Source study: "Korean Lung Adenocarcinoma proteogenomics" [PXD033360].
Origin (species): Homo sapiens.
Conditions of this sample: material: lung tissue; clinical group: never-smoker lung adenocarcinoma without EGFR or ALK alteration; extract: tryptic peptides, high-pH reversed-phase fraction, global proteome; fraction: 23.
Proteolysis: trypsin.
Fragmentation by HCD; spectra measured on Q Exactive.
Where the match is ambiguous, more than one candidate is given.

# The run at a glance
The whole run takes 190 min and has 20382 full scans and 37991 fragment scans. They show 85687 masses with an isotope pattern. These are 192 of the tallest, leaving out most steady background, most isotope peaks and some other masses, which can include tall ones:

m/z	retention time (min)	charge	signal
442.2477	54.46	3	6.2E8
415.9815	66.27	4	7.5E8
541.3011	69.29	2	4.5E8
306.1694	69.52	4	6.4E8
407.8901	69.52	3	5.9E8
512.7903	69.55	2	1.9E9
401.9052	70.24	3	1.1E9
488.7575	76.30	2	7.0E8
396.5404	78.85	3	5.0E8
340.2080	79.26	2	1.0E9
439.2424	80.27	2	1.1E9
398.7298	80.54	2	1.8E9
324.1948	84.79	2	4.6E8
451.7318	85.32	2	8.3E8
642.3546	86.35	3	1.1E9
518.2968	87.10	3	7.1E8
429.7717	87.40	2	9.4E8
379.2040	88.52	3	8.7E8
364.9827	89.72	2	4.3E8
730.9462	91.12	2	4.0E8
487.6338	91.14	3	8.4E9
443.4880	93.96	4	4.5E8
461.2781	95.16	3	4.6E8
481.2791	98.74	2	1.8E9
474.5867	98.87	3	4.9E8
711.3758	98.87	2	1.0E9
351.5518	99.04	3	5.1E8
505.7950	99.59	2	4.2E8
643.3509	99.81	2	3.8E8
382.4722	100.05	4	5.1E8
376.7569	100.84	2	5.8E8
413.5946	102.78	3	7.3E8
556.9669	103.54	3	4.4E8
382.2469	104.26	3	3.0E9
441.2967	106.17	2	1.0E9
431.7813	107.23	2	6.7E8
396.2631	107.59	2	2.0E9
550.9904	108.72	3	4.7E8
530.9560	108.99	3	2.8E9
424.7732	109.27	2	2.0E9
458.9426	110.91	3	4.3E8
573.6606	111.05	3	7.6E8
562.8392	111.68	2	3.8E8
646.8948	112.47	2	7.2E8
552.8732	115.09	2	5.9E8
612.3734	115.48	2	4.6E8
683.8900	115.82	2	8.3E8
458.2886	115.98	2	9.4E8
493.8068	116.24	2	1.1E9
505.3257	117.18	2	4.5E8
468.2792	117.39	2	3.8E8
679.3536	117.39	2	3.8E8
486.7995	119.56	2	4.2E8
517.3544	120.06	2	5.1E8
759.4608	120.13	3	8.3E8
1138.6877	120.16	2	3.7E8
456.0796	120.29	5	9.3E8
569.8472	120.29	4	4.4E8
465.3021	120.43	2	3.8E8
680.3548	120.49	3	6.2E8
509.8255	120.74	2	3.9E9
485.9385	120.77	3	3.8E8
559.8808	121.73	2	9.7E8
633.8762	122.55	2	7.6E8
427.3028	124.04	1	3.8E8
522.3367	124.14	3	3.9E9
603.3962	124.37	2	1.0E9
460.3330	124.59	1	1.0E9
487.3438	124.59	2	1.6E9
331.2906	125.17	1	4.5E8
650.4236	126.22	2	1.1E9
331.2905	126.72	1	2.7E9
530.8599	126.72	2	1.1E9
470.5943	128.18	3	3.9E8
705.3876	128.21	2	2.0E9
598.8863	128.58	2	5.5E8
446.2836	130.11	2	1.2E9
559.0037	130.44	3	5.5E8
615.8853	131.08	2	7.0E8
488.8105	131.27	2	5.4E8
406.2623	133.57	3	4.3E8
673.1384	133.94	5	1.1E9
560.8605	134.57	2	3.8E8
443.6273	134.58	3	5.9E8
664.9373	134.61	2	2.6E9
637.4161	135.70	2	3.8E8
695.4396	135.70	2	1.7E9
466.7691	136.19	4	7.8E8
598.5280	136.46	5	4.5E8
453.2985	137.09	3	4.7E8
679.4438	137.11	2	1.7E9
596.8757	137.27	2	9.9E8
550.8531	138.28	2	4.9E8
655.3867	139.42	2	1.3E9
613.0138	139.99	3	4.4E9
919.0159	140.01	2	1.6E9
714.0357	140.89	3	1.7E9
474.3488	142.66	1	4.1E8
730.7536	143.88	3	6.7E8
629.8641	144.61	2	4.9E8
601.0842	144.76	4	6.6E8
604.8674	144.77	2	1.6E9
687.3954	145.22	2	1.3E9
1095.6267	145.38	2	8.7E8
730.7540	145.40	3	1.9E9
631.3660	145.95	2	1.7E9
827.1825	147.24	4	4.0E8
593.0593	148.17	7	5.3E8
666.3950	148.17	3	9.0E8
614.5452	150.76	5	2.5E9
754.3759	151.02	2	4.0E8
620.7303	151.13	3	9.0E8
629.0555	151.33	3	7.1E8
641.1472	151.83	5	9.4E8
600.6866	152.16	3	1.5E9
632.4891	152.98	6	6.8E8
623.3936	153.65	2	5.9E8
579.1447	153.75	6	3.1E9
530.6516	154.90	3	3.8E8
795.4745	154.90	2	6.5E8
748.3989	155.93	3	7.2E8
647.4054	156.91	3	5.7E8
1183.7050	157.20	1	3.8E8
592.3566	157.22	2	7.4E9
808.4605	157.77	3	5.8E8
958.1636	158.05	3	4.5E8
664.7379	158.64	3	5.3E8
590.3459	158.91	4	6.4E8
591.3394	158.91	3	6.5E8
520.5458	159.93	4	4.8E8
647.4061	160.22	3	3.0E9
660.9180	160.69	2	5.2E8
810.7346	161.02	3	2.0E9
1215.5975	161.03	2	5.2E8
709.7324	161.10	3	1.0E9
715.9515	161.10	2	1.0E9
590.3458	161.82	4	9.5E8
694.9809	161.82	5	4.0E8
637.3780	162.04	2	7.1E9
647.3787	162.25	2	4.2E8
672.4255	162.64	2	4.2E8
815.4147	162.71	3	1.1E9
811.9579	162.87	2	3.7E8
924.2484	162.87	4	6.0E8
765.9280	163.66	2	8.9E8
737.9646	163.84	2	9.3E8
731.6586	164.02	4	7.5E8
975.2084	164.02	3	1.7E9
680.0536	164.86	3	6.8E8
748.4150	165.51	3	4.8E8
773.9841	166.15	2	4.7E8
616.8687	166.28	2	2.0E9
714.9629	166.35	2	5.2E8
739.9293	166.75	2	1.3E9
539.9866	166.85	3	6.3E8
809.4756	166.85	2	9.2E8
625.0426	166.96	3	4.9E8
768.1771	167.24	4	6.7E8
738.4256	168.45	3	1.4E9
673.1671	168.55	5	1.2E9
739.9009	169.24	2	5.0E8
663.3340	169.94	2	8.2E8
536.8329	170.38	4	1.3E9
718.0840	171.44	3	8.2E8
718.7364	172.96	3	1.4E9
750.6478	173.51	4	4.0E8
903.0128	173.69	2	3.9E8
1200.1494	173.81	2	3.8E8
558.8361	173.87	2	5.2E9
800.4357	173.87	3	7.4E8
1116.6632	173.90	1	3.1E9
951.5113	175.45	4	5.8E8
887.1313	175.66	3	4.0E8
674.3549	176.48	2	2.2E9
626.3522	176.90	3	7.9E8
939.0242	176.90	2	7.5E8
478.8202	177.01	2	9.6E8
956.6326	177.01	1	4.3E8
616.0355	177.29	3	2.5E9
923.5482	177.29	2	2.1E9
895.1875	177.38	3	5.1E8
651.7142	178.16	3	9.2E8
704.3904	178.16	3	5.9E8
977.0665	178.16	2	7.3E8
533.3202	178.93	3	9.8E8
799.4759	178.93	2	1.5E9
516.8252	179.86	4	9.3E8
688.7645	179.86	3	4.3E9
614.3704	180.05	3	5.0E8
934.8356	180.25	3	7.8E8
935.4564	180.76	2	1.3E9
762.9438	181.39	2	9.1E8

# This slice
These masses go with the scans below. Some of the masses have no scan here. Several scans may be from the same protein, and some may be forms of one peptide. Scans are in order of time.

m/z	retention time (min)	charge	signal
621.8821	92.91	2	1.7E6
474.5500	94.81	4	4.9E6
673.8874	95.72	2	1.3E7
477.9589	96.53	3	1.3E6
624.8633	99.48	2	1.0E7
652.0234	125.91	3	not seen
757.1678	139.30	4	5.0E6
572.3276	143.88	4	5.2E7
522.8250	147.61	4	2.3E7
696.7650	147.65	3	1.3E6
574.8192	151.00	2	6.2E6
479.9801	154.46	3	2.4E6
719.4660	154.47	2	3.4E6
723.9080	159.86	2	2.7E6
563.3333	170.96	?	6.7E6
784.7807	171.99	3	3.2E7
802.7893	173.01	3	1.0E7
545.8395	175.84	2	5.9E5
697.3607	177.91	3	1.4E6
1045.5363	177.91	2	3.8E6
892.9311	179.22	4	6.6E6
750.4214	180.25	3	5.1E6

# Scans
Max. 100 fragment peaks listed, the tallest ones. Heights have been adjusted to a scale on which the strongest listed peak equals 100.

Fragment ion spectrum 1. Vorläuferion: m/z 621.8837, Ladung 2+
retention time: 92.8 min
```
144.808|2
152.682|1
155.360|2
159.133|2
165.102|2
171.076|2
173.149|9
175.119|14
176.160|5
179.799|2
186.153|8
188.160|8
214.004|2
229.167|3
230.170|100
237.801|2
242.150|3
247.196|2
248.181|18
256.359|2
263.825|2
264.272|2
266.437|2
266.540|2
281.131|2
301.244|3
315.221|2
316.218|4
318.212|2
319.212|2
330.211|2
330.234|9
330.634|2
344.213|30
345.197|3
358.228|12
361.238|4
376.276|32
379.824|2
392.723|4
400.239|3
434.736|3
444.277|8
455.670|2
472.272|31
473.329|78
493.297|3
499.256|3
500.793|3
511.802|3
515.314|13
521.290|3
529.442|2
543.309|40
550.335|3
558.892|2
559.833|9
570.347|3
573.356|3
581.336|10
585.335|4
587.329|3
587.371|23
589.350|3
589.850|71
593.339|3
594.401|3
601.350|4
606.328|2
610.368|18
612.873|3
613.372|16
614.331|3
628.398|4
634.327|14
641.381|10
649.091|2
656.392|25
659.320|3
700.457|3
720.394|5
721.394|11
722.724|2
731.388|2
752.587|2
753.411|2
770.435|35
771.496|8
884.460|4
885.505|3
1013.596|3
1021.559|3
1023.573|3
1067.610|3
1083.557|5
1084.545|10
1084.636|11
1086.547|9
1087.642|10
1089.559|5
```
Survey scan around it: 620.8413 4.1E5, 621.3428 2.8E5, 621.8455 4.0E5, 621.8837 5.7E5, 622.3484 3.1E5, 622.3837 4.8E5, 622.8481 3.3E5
Rank 1: [+229.1629]-NQAINPK[+229.1629]
Estimated probability: 99%
Fragment annotation:
m/z 376.28: y1
m/z 473.33: y2
m/z 587.37: y3
m/z 700.46: y4
m/z 771.50: y5
m/z 344.21: b1
m/z 472.27: b2
m/z 543.31: b3
m/z 656.39: b4
m/z 770.44: b5
m/z 570.35: y3-NH3
m/z 753.41: b5-NH3
m/z 316.22: a1
m/z 444.28: a2
m/z 515.31: a3
m/z 628.40: a4
m/z 612.87: parent-H2O^2+
m/z 613.37: parent-NH3^2+
m/z 230.17: cleaved tag

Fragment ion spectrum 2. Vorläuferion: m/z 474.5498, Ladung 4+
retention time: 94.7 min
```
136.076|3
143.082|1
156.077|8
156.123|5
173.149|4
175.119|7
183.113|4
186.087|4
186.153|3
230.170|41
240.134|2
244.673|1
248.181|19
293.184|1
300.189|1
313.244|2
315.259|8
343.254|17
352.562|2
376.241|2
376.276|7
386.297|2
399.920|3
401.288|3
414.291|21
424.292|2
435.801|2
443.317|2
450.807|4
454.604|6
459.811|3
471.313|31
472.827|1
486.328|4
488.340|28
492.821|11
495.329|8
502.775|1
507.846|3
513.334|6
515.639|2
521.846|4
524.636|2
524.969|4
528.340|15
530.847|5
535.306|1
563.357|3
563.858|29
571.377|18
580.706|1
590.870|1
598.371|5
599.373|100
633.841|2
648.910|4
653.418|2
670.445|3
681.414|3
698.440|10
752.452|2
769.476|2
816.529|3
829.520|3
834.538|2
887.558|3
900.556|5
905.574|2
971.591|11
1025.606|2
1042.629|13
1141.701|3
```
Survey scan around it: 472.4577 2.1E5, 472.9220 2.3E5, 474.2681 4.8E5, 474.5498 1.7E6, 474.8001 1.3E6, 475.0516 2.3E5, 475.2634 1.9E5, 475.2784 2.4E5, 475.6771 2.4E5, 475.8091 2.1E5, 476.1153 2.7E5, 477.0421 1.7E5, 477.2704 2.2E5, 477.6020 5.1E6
Rank 1: [+229.1629]-IAGQVAAANK[+229.1629]K[+229.1629]H
Estimated probability: 99%
Fragment annotation:
m/z 156.08: y1
m/z 513.33: y2
m/z 435.80: y3^2+
m/z 492.82: y4^2+
m/z 528.34: y5^2+
m/z 352.56: y5^3+
m/z 563.86: y6^2+
m/z 376.24: y6^3+
m/z 399.92: y7^3+
m/z 648.91: y8^2+
m/z 343.25: b1
m/z 414.29: b2
m/z 471.31: b3
m/z 599.37: b4
m/z 698.44: b5
m/z 769.48: b6
m/z 580.71: b11^3+
m/z 681.41: b5-NH3
m/z 752.45: b6-NH3
m/z 315.26: a1
m/z 386.30: a2
m/z 443.32: a3
m/z 571.38: a4
m/z 670.45: a5
m/z 143.08: int. AA
m/z 186.09: int. GQ
m/z 230.17: cleaved tag

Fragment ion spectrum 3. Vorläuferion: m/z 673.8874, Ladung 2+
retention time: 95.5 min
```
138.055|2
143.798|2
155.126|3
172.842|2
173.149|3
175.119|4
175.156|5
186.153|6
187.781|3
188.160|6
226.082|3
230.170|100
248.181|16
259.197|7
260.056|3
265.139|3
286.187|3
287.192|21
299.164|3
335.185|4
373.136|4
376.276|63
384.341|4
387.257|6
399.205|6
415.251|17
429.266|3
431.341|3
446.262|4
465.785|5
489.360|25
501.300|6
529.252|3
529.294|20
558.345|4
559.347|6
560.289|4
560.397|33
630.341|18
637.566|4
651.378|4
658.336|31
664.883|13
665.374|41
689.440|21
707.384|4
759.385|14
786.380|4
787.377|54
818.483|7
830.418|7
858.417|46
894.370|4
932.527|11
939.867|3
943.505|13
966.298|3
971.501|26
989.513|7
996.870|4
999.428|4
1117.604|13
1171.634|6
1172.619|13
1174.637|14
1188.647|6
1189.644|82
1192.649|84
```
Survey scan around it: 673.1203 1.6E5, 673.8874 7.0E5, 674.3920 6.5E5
Rank 1: [+229.1629]-GQNEEALK[+229.1629]
Estimated probability: 99%
Fragment annotation:
m/z 376.28: y1
m/z 489.36: y2
m/z 560.40: y3
m/z 689.44: y4
m/z 818.48: y5
m/z 932.53: y6
m/z 287.19: b1
m/z 415.25: b2
m/z 529.29: b3
m/z 658.34: b4
m/z 787.38: b5
m/z 858.42: b6
m/z 971.50: b7
m/z 259.20: a1
m/z 387.26: a2
m/z 501.30: a3
m/z 630.34: a4
m/z 759.39: a5
m/z 830.42: a6
m/z 943.51: a7
m/z 664.88: parent-H2O^2+
m/z 665.37: parent-NH3^2+
m/z 373.14: int. NEE
m/z 230.17: cleaved tag

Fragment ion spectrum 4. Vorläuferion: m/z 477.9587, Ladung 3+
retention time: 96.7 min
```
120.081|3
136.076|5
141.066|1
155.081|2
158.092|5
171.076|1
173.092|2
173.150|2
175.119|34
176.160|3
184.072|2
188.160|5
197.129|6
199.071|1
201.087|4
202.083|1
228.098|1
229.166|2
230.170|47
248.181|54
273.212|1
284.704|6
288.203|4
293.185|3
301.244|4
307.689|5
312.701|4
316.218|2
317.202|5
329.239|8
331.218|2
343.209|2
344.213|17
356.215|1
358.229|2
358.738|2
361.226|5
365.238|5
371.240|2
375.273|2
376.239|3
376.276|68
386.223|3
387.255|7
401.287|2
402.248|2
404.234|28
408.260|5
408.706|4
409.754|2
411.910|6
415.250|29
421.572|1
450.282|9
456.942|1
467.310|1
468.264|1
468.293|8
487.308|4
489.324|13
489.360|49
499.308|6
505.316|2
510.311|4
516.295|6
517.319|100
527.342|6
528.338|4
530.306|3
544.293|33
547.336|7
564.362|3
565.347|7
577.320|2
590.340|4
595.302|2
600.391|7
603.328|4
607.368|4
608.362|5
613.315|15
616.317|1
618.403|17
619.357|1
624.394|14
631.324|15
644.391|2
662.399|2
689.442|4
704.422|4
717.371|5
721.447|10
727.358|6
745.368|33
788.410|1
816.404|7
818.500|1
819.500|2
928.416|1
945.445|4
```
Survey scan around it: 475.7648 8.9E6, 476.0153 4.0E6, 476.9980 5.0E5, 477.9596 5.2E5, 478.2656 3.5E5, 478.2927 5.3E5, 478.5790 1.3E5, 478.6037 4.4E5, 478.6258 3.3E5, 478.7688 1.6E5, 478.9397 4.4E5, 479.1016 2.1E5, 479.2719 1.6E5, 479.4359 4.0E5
Rank 1: [+229.1629]-SSLPPPPPVRR
Estimated probability: 99%
Fragment annotation:
m/z 175.12: y1
m/z 331.22: y2
m/z 527.34: y4
m/z 624.39: y5
m/z 312.70: y5^2+
m/z 721.45: y6
m/z 361.23: y6^2+
m/z 818.50: y7
m/z 409.75: y7^2+
m/z 317.20: b1
m/z 404.23: b2
m/z 517.32: b3
m/z 158.09: y1-NH3
m/z 510.31: y4-NH3
m/z 607.37: y5-NH3
m/z 704.42: y6-NH3
m/z 386.22: b2-H2O
m/z 499.31: b3-H2O
m/z 376.24: a2
m/z 489.32: a3
m/z 450.28: int. PPVR
m/z 547.34: int. PPPVR
m/z 644.39: int. PPPPVR
m/z 230.17: cleaved tag

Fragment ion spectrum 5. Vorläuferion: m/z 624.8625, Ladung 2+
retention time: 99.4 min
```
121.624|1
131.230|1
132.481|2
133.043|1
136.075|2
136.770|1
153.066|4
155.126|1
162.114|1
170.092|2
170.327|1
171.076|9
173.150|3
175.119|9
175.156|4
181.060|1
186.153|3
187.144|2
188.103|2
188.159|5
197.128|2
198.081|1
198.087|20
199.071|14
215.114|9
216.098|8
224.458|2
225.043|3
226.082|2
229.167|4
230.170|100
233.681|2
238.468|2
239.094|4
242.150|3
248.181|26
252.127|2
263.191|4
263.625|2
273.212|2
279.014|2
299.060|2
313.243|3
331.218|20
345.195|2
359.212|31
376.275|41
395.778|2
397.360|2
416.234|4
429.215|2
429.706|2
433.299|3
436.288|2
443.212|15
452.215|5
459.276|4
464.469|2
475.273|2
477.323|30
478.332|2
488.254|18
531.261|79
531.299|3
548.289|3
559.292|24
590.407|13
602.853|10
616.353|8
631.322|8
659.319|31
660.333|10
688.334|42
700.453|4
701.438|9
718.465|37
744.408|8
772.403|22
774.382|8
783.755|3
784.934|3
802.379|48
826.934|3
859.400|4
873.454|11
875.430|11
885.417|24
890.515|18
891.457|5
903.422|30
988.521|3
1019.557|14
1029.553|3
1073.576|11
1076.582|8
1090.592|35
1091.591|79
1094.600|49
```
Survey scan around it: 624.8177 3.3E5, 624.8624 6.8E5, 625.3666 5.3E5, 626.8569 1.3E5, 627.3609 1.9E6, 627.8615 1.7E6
Rank 1: [+229.1629]-EGDQLTK[+229.1629]
Estimated probability: 99%
Fragment annotation:
m/z 376.28: y1
m/z 477.32: y2
m/z 590.41: y3
m/z 718.47: y4
m/z 890.52: y6
m/z 359.21: b1
m/z 416.23: b2
m/z 531.26: b3
m/z 659.32: b4
m/z 772.40: b5
m/z 873.45: b6
m/z 700.45: y4-H2O
m/z 701.44: y4-NH3
m/z 331.22: a1
m/z 631.32: a4
m/z 744.41: a5
m/z 616.35: parent-NH3^2+
m/z 230.17: cleaved tag

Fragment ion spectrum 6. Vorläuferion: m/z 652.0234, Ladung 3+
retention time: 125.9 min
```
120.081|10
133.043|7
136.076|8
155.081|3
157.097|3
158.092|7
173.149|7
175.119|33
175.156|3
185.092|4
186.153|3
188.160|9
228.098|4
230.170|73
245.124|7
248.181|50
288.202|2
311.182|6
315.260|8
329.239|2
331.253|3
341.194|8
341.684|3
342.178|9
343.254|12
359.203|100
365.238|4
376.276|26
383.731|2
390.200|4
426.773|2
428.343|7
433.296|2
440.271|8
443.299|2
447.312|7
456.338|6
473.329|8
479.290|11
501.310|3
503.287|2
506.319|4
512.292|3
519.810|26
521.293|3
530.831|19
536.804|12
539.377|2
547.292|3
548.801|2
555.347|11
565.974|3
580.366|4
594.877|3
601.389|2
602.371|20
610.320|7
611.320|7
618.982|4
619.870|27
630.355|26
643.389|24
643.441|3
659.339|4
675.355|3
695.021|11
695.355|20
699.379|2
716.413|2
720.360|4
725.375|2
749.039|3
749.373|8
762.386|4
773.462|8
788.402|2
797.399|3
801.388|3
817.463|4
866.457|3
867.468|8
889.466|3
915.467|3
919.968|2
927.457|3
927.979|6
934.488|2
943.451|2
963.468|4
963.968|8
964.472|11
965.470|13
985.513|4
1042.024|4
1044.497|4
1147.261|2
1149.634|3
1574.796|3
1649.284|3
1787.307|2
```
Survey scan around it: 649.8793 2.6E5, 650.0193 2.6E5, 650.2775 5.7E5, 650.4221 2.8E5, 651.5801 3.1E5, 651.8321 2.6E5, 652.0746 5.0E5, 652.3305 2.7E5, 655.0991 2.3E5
Rank 1: [+229.1629]-LIM[+15.9949]RFDDTNPEK[+229.1629] isolated at M+1
Estimated probability: 75%
Fragment annotation:
m/z 376.28: y1
m/z 602.37: y3
m/z 716.41: y4
m/z 817.46: y5
m/z 343.25: b1
m/z 456.34: b2
m/z 915.47: y6-NH3
m/z 797.40: y11-NH3^2+
m/z 539.38: b3-CH4SO
m/z 610.32: b8-H2O^2+
m/z 315.26: a1
m/z 428.34: a2
m/z 630.36: parent-CH4SO^3+
m/z 120.08: imm. F
m/z 230.17: cleaved tag

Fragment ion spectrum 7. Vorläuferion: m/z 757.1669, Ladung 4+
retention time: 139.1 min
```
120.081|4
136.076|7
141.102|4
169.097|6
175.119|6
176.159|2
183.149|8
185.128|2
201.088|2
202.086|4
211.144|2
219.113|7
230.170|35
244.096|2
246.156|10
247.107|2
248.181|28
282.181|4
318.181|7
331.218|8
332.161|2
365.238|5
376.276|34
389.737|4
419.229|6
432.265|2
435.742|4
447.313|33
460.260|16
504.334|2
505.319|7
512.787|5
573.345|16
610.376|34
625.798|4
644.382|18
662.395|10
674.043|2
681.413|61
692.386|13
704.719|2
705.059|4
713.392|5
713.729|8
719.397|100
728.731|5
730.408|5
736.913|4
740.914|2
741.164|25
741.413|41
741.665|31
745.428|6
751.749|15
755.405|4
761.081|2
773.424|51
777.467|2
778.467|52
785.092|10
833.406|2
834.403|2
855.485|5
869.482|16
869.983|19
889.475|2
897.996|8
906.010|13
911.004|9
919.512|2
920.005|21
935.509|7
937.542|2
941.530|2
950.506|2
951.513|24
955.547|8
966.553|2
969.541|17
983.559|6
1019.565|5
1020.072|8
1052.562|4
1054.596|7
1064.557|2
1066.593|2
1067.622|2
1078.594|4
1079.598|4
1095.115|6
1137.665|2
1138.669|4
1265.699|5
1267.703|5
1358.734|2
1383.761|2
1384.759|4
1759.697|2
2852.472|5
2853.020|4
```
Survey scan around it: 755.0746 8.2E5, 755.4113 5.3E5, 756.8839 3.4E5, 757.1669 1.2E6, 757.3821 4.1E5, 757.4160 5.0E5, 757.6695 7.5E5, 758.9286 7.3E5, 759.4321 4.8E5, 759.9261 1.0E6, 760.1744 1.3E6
Rank 1: [+229.1629]-TELAEPIAIRPTSETVM[+15.9949]YPAYAK[+229.1629]
Estimated probability: 99%
Fragment annotation:
m/z 376.28: y1
m/z 447.31: y2
m/z 610.38: y3
m/z 681.41: y4
m/z 778.47: y5
m/z 389.74: y5^2+
m/z 941.53: y6
m/z 1078.59: y17^2+
m/z 719.40: y17^3+
m/z 751.75: y18^3+
m/z 331.22: b1
m/z 460.26: b2
m/z 573.35: b3
m/z 644.38: b4
m/z 773.42: b5
m/z 983.56: b7
m/z 1054.60: b8
m/z 662.40: b10^2+
m/z 869.48: b14^2+
m/z 920.01: b15^2+
m/z 969.54: b16^2+
m/z 911.00: b15-H2O^2+
m/z 432.27: a2
m/z 745.43: a5
m/z 741.16: parent-CH4SO^4+
m/z 141.10: int. PA-CO
m/z 169.10: int. PA
m/z 183.15: int. PI-CO
m/z 185.13: int. LA
m/z 201.09: int. AE
m/z 211.14: int. PI
m/z 282.18: int. PIA
m/z 332.16: int. YPA
m/z 136.08: imm. Y
m/z 230.17: cleaved tag
m/z 741.41: parent-CH4SO^4+ 13C
m/z 741.67: parent-CH4SO^4+ 13C2
m/z 869.98: b14^2+ 13C

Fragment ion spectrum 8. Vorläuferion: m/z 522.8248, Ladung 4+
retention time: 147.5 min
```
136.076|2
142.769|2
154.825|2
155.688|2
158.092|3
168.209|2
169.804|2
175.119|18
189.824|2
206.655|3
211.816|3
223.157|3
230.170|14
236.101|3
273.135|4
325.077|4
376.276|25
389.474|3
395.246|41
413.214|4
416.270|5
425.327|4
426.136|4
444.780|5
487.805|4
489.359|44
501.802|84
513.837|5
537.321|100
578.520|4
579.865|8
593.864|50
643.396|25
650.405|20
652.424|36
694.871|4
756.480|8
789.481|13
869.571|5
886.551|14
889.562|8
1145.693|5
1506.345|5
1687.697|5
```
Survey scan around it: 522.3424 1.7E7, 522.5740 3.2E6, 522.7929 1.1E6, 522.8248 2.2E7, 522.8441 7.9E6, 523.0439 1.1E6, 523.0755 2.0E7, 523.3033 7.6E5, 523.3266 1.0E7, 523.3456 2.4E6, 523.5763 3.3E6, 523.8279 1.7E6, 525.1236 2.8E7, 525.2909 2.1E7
Rank 1: [+229.1629]-K[+229.1629]SDVNAIIHYLK[+229.1629]
Estimated probability: 99%
Fragment annotation:
m/z 376.28: y1
m/z 489.36: y2
m/z 652.42: y3
m/z 789.48: b3
m/z 395.25: b3^2+
m/z 444.78: b4^2+
m/z 501.80: b5^2+
m/z 537.32: b6^2+
m/z 593.86: b7^2+
m/z 650.41: b8^2+
m/z 136.08: imm. Y
m/z 230.17: cleaved tag

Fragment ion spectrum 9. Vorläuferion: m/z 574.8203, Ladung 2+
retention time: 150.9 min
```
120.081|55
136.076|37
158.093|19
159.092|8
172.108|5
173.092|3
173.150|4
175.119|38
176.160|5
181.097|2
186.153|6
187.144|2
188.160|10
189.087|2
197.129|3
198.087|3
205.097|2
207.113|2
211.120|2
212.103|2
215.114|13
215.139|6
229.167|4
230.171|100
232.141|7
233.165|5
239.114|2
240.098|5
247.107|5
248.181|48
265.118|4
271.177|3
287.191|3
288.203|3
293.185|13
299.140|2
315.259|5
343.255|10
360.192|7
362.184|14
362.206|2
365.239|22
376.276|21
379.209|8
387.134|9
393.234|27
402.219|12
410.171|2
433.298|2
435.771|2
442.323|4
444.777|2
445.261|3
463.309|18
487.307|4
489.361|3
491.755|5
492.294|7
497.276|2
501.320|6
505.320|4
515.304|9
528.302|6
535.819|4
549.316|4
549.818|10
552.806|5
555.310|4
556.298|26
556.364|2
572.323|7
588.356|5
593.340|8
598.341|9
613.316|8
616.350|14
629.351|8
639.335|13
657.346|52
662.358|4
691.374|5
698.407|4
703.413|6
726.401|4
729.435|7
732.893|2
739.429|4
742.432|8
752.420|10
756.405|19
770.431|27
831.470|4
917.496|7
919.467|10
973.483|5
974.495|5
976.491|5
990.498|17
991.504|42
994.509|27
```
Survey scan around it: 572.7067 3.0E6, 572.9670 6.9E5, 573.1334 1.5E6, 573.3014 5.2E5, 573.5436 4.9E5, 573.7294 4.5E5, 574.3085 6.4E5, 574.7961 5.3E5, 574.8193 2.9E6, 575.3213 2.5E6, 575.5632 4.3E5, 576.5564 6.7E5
Rank 1: [+229.1629]-YYTLFGR
Estimated probability: 99%
Fragment annotation:
m/z 175.12: y1
m/z 232.14: y2
m/z 379.21: y3
m/z 492.29: y4
m/z 593.34: y5
m/z 756.41: y6
m/z 393.23: b1
m/z 556.30: b2
m/z 657.35: b3
m/z 770.43: b4
m/z 917.50: b5
m/z 158.09: y1-NH3
m/z 215.11: y2-NH3
m/z 362.18: y3-NH3
m/z 639.34: b3-H2O
m/z 752.42: b4-H2O
m/z 365.24: a1
m/z 528.30: a2
m/z 629.35: a3
m/z 742.43: a4
m/z 187.14: int. TL-CO
m/z 197.13: int. TL-H2O
m/z 205.10: int. FG
m/z 215.14: int. TL
m/z 247.11: int. YT-H2O
m/z 265.12: int. YT
m/z 362.21: int. TLF
m/z 120.08: imm. F
m/z 136.08: imm. Y
m/z 230.17: cleaved tag

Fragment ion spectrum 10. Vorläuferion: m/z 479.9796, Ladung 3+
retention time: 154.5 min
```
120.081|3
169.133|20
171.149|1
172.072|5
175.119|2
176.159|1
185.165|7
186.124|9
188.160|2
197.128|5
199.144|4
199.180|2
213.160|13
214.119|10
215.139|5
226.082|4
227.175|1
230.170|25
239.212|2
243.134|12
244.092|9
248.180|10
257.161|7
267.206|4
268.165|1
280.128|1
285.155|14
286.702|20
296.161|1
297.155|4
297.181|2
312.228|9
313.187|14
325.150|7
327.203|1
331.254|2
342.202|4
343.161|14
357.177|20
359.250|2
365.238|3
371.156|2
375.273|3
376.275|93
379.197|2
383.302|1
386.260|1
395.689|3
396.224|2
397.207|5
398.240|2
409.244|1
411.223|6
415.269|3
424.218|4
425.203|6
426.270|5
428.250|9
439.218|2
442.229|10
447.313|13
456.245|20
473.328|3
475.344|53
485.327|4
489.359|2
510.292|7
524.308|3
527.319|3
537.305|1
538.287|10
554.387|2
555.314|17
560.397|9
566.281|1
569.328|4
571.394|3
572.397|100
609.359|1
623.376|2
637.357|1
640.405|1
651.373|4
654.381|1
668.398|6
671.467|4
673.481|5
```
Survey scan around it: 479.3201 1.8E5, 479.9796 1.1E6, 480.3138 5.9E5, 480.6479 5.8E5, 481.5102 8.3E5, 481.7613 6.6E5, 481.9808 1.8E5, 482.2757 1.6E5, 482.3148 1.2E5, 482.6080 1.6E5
Rank 1: IENVVLVVPVK[+229.1629]
Estimated probability: 99%
Fragment annotation:
m/z 376.28: y1
m/z 475.34: y2
m/z 572.40: y3
m/z 286.70: y3^2+
m/z 671.47: y4
m/z 243.13: b2
m/z 357.18: b3
m/z 456.25: b4
m/z 555.31: b5
m/z 668.40: b6
m/z 359.25: y1-NH3
m/z 554.39: y3-H2O
m/z 439.22: b4-NH3
m/z 537.31: b5-H2O
m/z 538.29: b5-NH3
m/z 651.37: b6-NH3
m/z 215.14: a2
m/z 428.25: a4
m/z 527.32: a5
m/z 640.41: a6
m/z 169.13: int. VP-CO
m/z 171.15: int. VV-CO
m/z 185.17: int. VL-CO
m/z 186.12: int. NV-CO
m/z 197.13: int. VP
m/z 199.14: int. VV
m/z 213.16: int. VL
m/z 214.12: int. NV
m/z 226.08: int. EN-H2O
m/z 244.09: int. EN
m/z 312.23: int. VVL
m/z 313.19: int. NVV
m/z 325.15: int. ENV-H2O
m/z 343.16: int. ENV
m/z 426.27: int. NVVL
m/z 442.23: int. ENVV
m/z 230.17: cleaved tag

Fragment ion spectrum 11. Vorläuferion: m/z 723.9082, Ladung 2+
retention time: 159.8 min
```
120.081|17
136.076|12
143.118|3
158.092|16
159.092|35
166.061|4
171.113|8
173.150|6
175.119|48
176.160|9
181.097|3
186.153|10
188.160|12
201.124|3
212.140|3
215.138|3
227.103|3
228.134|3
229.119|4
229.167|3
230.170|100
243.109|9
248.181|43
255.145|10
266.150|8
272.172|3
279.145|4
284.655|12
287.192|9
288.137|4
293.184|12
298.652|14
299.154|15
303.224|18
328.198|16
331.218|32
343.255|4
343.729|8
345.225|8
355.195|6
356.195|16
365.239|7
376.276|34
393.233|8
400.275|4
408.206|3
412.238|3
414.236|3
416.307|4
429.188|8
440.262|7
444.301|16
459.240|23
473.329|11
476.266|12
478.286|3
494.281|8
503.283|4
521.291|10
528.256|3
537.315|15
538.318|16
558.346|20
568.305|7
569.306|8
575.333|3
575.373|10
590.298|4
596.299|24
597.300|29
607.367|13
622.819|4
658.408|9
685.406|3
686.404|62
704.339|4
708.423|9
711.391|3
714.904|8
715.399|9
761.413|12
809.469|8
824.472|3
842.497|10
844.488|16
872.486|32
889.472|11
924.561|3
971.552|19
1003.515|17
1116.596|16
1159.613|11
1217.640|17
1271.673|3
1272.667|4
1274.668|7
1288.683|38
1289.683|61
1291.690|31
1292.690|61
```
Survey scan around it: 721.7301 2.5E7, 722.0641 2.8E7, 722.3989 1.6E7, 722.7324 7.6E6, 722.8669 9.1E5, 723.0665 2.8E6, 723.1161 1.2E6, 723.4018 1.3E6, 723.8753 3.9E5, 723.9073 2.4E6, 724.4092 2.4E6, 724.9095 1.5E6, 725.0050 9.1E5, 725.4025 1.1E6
Rank 1: [+229.1629]-TLNQWVMGIR
Estimated probability: 99%
Fragment annotation:
m/z 175.12: y1
m/z 345.23: y3
m/z 476.27: y4
m/z 575.33: y5
m/z 761.41: y6
m/z 889.47: y7
m/z 1003.52: y8
m/z 1116.60: y9
m/z 331.22: b1
m/z 444.30: b2
m/z 558.35: b3
m/z 686.40: b4
m/z 872.49: b5
m/z 971.55: b6
m/z 1159.61: b8
m/z 158.09: y1-NH3
m/z 328.20: y3-NH3
m/z 459.24: y4-NH3
m/z 303.22: a1
m/z 416.31: a2
m/z 658.41: a4
m/z 844.49: a5
m/z 714.90: parent-H2O^2+
m/z 715.40: parent-NH3^2+
m/z 288.14: int. VMG
m/z 356.20: int. LNQ
m/z 429.19: int. NQW
m/z 528.26: int. NQWV
m/z 159.09: imm. W
m/z 230.17: cleaved tag

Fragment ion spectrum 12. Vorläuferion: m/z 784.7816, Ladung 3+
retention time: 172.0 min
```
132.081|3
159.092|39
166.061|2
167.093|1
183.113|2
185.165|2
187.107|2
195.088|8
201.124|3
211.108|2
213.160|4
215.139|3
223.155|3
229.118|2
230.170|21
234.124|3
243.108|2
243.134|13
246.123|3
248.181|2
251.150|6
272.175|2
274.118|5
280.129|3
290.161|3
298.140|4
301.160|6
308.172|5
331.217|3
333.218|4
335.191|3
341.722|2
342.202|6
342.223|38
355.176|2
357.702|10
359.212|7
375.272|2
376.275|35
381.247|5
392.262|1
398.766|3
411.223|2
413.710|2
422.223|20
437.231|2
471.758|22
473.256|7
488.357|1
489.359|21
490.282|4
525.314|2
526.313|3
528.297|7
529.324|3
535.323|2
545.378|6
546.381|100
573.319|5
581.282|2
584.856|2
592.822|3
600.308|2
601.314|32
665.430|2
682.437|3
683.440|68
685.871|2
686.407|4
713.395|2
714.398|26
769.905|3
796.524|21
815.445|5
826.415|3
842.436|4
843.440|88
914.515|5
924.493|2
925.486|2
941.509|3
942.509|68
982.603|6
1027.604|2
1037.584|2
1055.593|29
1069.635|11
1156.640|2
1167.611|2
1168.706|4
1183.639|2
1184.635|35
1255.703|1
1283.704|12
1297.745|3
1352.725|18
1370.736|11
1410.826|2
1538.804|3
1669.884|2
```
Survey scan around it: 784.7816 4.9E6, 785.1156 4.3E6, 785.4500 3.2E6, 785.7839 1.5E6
Rank 1: [+229.1629]-ENQLEVLEVSWLHGLK[+229.1629]
Estimated probability: 99%
Fragment annotation:
m/z 376.28: y1
m/z 489.36: y2
m/z 546.38: y3
m/z 683.44: y4
m/z 342.22: y4^2+
m/z 796.52: y5
m/z 398.77: y5^2+
m/z 982.60: y6
m/z 1069.64: y7
m/z 535.32: y7^2+
m/z 1168.71: y8
m/z 584.86: y8^2+
m/z 1297.75: y9
m/z 1410.83: y10
m/z 359.21: b1
m/z 473.26: b2
m/z 601.31: b3
m/z 714.40: b4
m/z 843.44: b5
m/z 942.51: b6
m/z 1055.59: b7
m/z 1184.64: b8
m/z 1283.70: b9
m/z 1370.74: b10
m/z 665.43: y4-H2O
m/z 526.31: y7-H2O^2+
m/z 826.42: b5-NH3
m/z 924.49: b6-H2O
m/z 925.49: b6-NH3
m/z 1037.58: b7-H2O
m/z 1167.61: b8-NH3
m/z 1352.73: b10-H2O
m/z 1538.80: b11-H2O
m/z 331.22: a1
m/z 573.32: a3
m/z 686.41: a4
m/z 815.45: a5
m/z 914.52: a6
m/z 1027.60: a7
m/z 1156.64: a8
m/z 1255.70: a9
m/z 167.09: int. HG-CO
m/z 185.17: int. VL-CO
m/z 187.11: int. VS
m/z 195.09: int. HG
m/z 201.12: int. EV-CO
m/z 211.11: int. EV-H2O
m/z 213.16: int. VL
m/z 215.14: int. LE-CO
m/z 223.16: int. LH-CO
m/z 229.12: int. EV
m/z 243.11: int. NQ
m/z 243.13: int. LE
m/z 246.12: int. SW-CO
m/z 251.15: int. LH
m/z 274.12: int. SW
m/z 308.17: int. LHG
m/z 342.20: int. LEV
m/z 437.23: int. WLH
m/z 159.09: imm. W
m/z 230.17: cleaved tag

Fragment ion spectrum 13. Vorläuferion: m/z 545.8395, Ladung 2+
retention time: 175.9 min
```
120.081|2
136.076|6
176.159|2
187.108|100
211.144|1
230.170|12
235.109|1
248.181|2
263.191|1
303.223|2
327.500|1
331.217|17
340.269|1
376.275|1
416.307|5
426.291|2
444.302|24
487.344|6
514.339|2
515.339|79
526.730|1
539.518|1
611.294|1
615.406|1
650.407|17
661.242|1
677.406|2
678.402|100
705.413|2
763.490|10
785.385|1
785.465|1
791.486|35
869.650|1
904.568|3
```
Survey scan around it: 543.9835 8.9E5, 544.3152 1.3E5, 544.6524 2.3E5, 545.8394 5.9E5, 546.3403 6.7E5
Rank 1: [+229.1629]-TLAYLLPA
Estimated probability: 99%
Fragment annotation:
m/z 187.11: y2
m/z 331.22: b1
m/z 444.30: b2
m/z 515.34: b3
m/z 678.40: b4
m/z 791.49: b5
m/z 904.57: b6
m/z 426.29: b2-H2O
m/z 303.22: a1
m/z 416.31: a2
m/z 487.34: a3
m/z 650.41: a4
m/z 763.49: a5
m/z 211.14: int. LP
m/z 235.11: int. AY
m/z 136.08: imm. Y
m/z 230.17: cleaved tag

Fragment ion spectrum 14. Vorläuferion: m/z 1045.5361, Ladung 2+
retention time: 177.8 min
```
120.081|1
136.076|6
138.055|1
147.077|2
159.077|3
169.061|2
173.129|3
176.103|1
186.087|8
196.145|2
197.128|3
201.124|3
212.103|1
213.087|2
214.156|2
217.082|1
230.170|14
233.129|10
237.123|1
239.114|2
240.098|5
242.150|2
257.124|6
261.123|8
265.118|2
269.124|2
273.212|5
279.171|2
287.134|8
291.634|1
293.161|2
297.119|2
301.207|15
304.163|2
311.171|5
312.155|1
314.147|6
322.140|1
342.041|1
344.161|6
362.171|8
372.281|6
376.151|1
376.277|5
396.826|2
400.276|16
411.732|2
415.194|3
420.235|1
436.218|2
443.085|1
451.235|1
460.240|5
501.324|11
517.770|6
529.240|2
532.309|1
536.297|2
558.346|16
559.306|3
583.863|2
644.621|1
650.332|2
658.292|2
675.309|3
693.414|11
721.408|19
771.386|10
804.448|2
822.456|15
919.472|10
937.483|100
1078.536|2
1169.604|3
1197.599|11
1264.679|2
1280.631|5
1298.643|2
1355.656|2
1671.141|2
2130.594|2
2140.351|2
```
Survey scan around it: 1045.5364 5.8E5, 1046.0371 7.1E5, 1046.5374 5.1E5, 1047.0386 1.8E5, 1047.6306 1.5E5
Rank 1: [+229.1629]-AVTGYTDPYTGQQISLF
Estimated probability: 99%
Fragment annotation:
m/z 279.17: y2
m/z 301.21: b1
m/z 400.28: b2
m/z 501.32: b3
m/z 558.35: b4
m/z 721.41: b5
m/z 822.46: b6
m/z 937.48: b7
m/z 1197.60: b9
m/z 1298.64: b10
m/z 1355.66: b11
m/z 804.45: b6-H2O
m/z 919.47: b7-H2O
m/z 1280.63: b10-H2O
m/z 273.21: a1
m/z 372.28: a2
m/z 693.41: a5
m/z 1169.60: a9
m/z 159.08: int. TG
m/z 173.13: int. VT-CO
m/z 186.09: int. GQ
m/z 201.12: int. VT
m/z 213.09: int. DP
m/z 214.16: int. QI-CO
m/z 217.08: int. TD
m/z 233.13: int. PY-CO
m/z 237.12: int. YT-CO
m/z 242.15: int. QI
m/z 257.12: int. QQ
m/z 261.12: int. PY
m/z 265.12: int. YT
m/z 269.12: int. TGQ-H2O
m/z 287.13: int. TGQ
m/z 314.15: int. GQQ
m/z 322.14: int. TGY
m/z 344.16: int. PYT-H2O
m/z 362.17: int. PYT
m/z 376.15: int. DPY
m/z 415.19: int. TGQQ
m/z 675.31: int. PYTGQQ
m/z 120.08: imm. F
m/z 136.08: imm. Y
m/z 230.17: cleaved tag

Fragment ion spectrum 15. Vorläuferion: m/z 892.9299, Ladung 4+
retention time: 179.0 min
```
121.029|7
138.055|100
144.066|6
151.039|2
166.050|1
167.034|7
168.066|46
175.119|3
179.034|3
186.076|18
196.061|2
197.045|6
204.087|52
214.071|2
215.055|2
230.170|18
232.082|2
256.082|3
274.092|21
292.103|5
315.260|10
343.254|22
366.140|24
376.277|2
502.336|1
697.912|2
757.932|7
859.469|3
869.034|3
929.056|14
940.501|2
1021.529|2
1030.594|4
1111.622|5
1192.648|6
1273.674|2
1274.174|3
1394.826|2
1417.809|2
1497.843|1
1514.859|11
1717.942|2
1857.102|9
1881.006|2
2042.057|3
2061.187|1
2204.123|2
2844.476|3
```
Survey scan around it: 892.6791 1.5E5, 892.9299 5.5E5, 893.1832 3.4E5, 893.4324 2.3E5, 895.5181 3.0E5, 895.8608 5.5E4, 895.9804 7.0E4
Rank 1: [+229.1629]-LPPGLLAN[+1913.6770]FTLLR isolated at M+1
Estimated probability: 90%
Fragment annotation:
m/z 175.12: y1
m/z 502.34: y4
m/z 343.25: b1
m/z 315.26: a1
m/z 138.06: ox HexNAc fragment
m/z 144.07: ox HexNAc fragment
m/z 168.07: ox HexNAc-2H2O
m/z 186.08: ox HexNAc-H2O
m/z 204.09: ox HexNAc
m/z 274.09: ox NeuAc-H2O
m/z 292.10: ox NeuAc
m/z 366.14: ox HexHexNAc
m/z 929.06: Y1^2+
m/z 1030.59: Y2^2+
m/z 1111.62: Y3^2+
m/z 1192.65: Y4^2+
m/z 1273.67: Y5^2+
m/z 1857.10: Y1
m/z 230.17: cleaved tag
m/z 1274.17: Y5^2+ 13C

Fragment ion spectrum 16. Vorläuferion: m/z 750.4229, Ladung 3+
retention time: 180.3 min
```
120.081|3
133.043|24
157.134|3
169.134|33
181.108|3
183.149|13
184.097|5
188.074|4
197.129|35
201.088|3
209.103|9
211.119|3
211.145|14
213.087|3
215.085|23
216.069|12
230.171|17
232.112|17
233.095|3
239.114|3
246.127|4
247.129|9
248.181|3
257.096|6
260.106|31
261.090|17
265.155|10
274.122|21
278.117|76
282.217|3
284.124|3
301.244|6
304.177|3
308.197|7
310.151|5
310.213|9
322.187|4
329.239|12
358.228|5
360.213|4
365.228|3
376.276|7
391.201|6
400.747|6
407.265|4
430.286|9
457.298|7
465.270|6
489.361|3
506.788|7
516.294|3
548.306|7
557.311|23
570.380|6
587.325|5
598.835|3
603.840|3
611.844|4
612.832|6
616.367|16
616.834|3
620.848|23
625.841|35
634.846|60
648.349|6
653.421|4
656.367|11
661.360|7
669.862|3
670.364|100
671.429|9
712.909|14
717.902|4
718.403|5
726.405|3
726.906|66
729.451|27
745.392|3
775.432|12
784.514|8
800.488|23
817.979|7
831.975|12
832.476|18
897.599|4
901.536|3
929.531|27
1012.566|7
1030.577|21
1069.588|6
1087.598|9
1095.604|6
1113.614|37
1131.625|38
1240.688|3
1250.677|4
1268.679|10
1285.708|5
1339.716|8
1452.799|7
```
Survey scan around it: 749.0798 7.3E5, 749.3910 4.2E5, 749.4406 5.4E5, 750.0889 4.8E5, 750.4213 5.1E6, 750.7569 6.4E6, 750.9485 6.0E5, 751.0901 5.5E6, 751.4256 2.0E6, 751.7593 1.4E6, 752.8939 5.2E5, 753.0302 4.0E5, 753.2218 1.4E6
Rank 1: [+229.1629]-VTWLAETTHALPIPVIC[+57.0215]V
Estimated probability: 99%
Fragment annotation:
m/z 278.12: y2
m/z 391.20: y3
m/z 587.33: y5
m/z 329.24: b1
m/z 430.29: b2
m/z 616.37: b3
m/z 729.45: b4
m/z 800.49: b5
m/z 929.53: b6
m/z 1030.58: b7
m/z 1131.63: b8
m/z 1268.68: b9
m/z 634.85: b9^2+
m/z 1339.72: b10
m/z 670.36: b10^2+
m/z 1452.80: b11
m/z 726.91: b11^2+
m/z 775.43: b12^2+
m/z 831.98: b13^2+
m/z 260.11: y2-H2O
m/z 1012.57: b7-H2O
m/z 1113.61: b8-H2O
m/z 1250.68: b9-H2O
m/z 625.84: b9-H2O^2+
m/z 661.36: b10-H2O^2+
m/z 717.90: b11-H2O^2+
m/z 301.24: a1
m/z 901.54: a6
m/z 1240.69: a9
m/z 169.13: int. PV-CO
m/z 181.11: int. HA-CO
m/z 183.15: int. LP-CO
m/z 197.13: int. PV
m/z 201.09: int. AE
m/z 209.10: int. HA
m/z 211.12: int. TH-CO
m/z 211.15: int. LP
m/z 239.11: int. TH
m/z 246.13: int. IC[+57.0215]-CO
m/z 274.12: int. IC[+57.0215]
m/z 308.20: int. PIP
m/z 310.15: int. THA
m/z 310.21: int. IPV
m/z 322.19: int. HAL
m/z 407.27: int. PIPV
m/z 133.04: imm. C(cam)
m/z 230.17: cleaved tag
m/z 718.40: b11-H2O^2+ 13C
m/z 832.48: b13^2+ 13C

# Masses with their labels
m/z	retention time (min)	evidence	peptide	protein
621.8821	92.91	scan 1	[+229.1629]-NQAINPK[+229.1629]	DDX17 (or a close relative)
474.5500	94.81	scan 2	[+229.1629]-IAGQVAAANK[+229.1629]K[+229.1629]H	RPS19
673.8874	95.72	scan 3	[+229.1629]-GQNEEALK[+229.1629]	IFIT1
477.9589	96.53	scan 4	[+229.1629]-SSLPPPPPVRR	APBB1IP
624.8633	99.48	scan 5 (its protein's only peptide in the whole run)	[+229.1629]-EGDQLTK[+229.1629]	ACOT11 (rests on one peptide)
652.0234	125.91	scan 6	[+229.1629]-LIM[+15.9949]RFDDTNPEK[+229.1629] isolated at M+1 (uncertain)	EPRS1, if the peptide is right
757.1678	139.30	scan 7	[+229.1629]-TELAEPIAIRPTSETVM[+15.9949]YPAYAK[+229.1629]	EPRS1
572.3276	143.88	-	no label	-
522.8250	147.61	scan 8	[+229.1629]-K[+229.1629]SDVNAIIHYLK[+229.1629]	IFIT1
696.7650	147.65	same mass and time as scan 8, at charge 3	[+229.1629]-K[+229.1629]SDVNAIIHYLK[+229.1629]	IFIT1
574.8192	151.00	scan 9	[+229.1629]-YYTLFGR	EPRS1
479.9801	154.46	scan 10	IENVVLVVPVK[+229.1629]	XPNPEP1
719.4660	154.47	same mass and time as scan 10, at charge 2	IENVVLVVPVK[+229.1629]	XPNPEP1
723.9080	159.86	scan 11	[+229.1629]-TLNQWVMGIR	APBB1IP
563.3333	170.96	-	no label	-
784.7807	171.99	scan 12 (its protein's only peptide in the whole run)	[+229.1629]-ENQLEVLEVSWLHGLK[+229.1629]	LRG1 (rests on one peptide)
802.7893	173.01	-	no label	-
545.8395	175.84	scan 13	[+229.1629]-TLAYLLPA	DDX17
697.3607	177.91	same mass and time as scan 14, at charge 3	[+229.1629]-AVTGYTDPYTGQQISLF	EPPK1
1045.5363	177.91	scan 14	[+229.1629]-AVTGYTDPYTGQQISLF	EPPK1
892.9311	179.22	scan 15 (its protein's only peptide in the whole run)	[+229.1629]-LPPGLLAN[+1913.6770]FTLLR isolated at M+1	LRG1 (rests on one peptide)
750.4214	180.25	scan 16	[+229.1629]-VTWLAETTHALPIPVIC[+57.0215]V	EPRS1

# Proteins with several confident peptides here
- Scans 1 and 13: 2 peptides of Probable ATP-dependent RNA helicase DDX17 (DDX17, Q92841). These scans cover residues 222-229 and 541-547 of its 729 residues. 1 of the peptides could also come from a close relative.
- Scans 3 and 8: 2 peptides of Antiviral innate immune response effector IFIT1 (IFIT1, P09914). These scans cover residues 66-73 and 393-404 of its 478 residues.
- Scans 4 and 11: 2 peptides of Amyloid beta A4 precursor protein-binding family B member 1-interacting protein (APBB1IP, Q7Z5R6). These scans cover residues 406-415 and 514-524 of its 666 residues.
- Scans 7, 9 and 16: 3 peptides of Bifunctional glutamate/proline--tRNA ligase (EPRS1, P07814). These scans cover residues 607-624, 1110-1132 and 1504-1510 of its 1512 residues. Scan 6 may belong here too.
- Scans 12 and 15: 2 peptides of Leucine-rich alpha-2-glycoprotein (LRG1, P02750). These scans cover residues 149-164 and 179-191 of its 347 residues.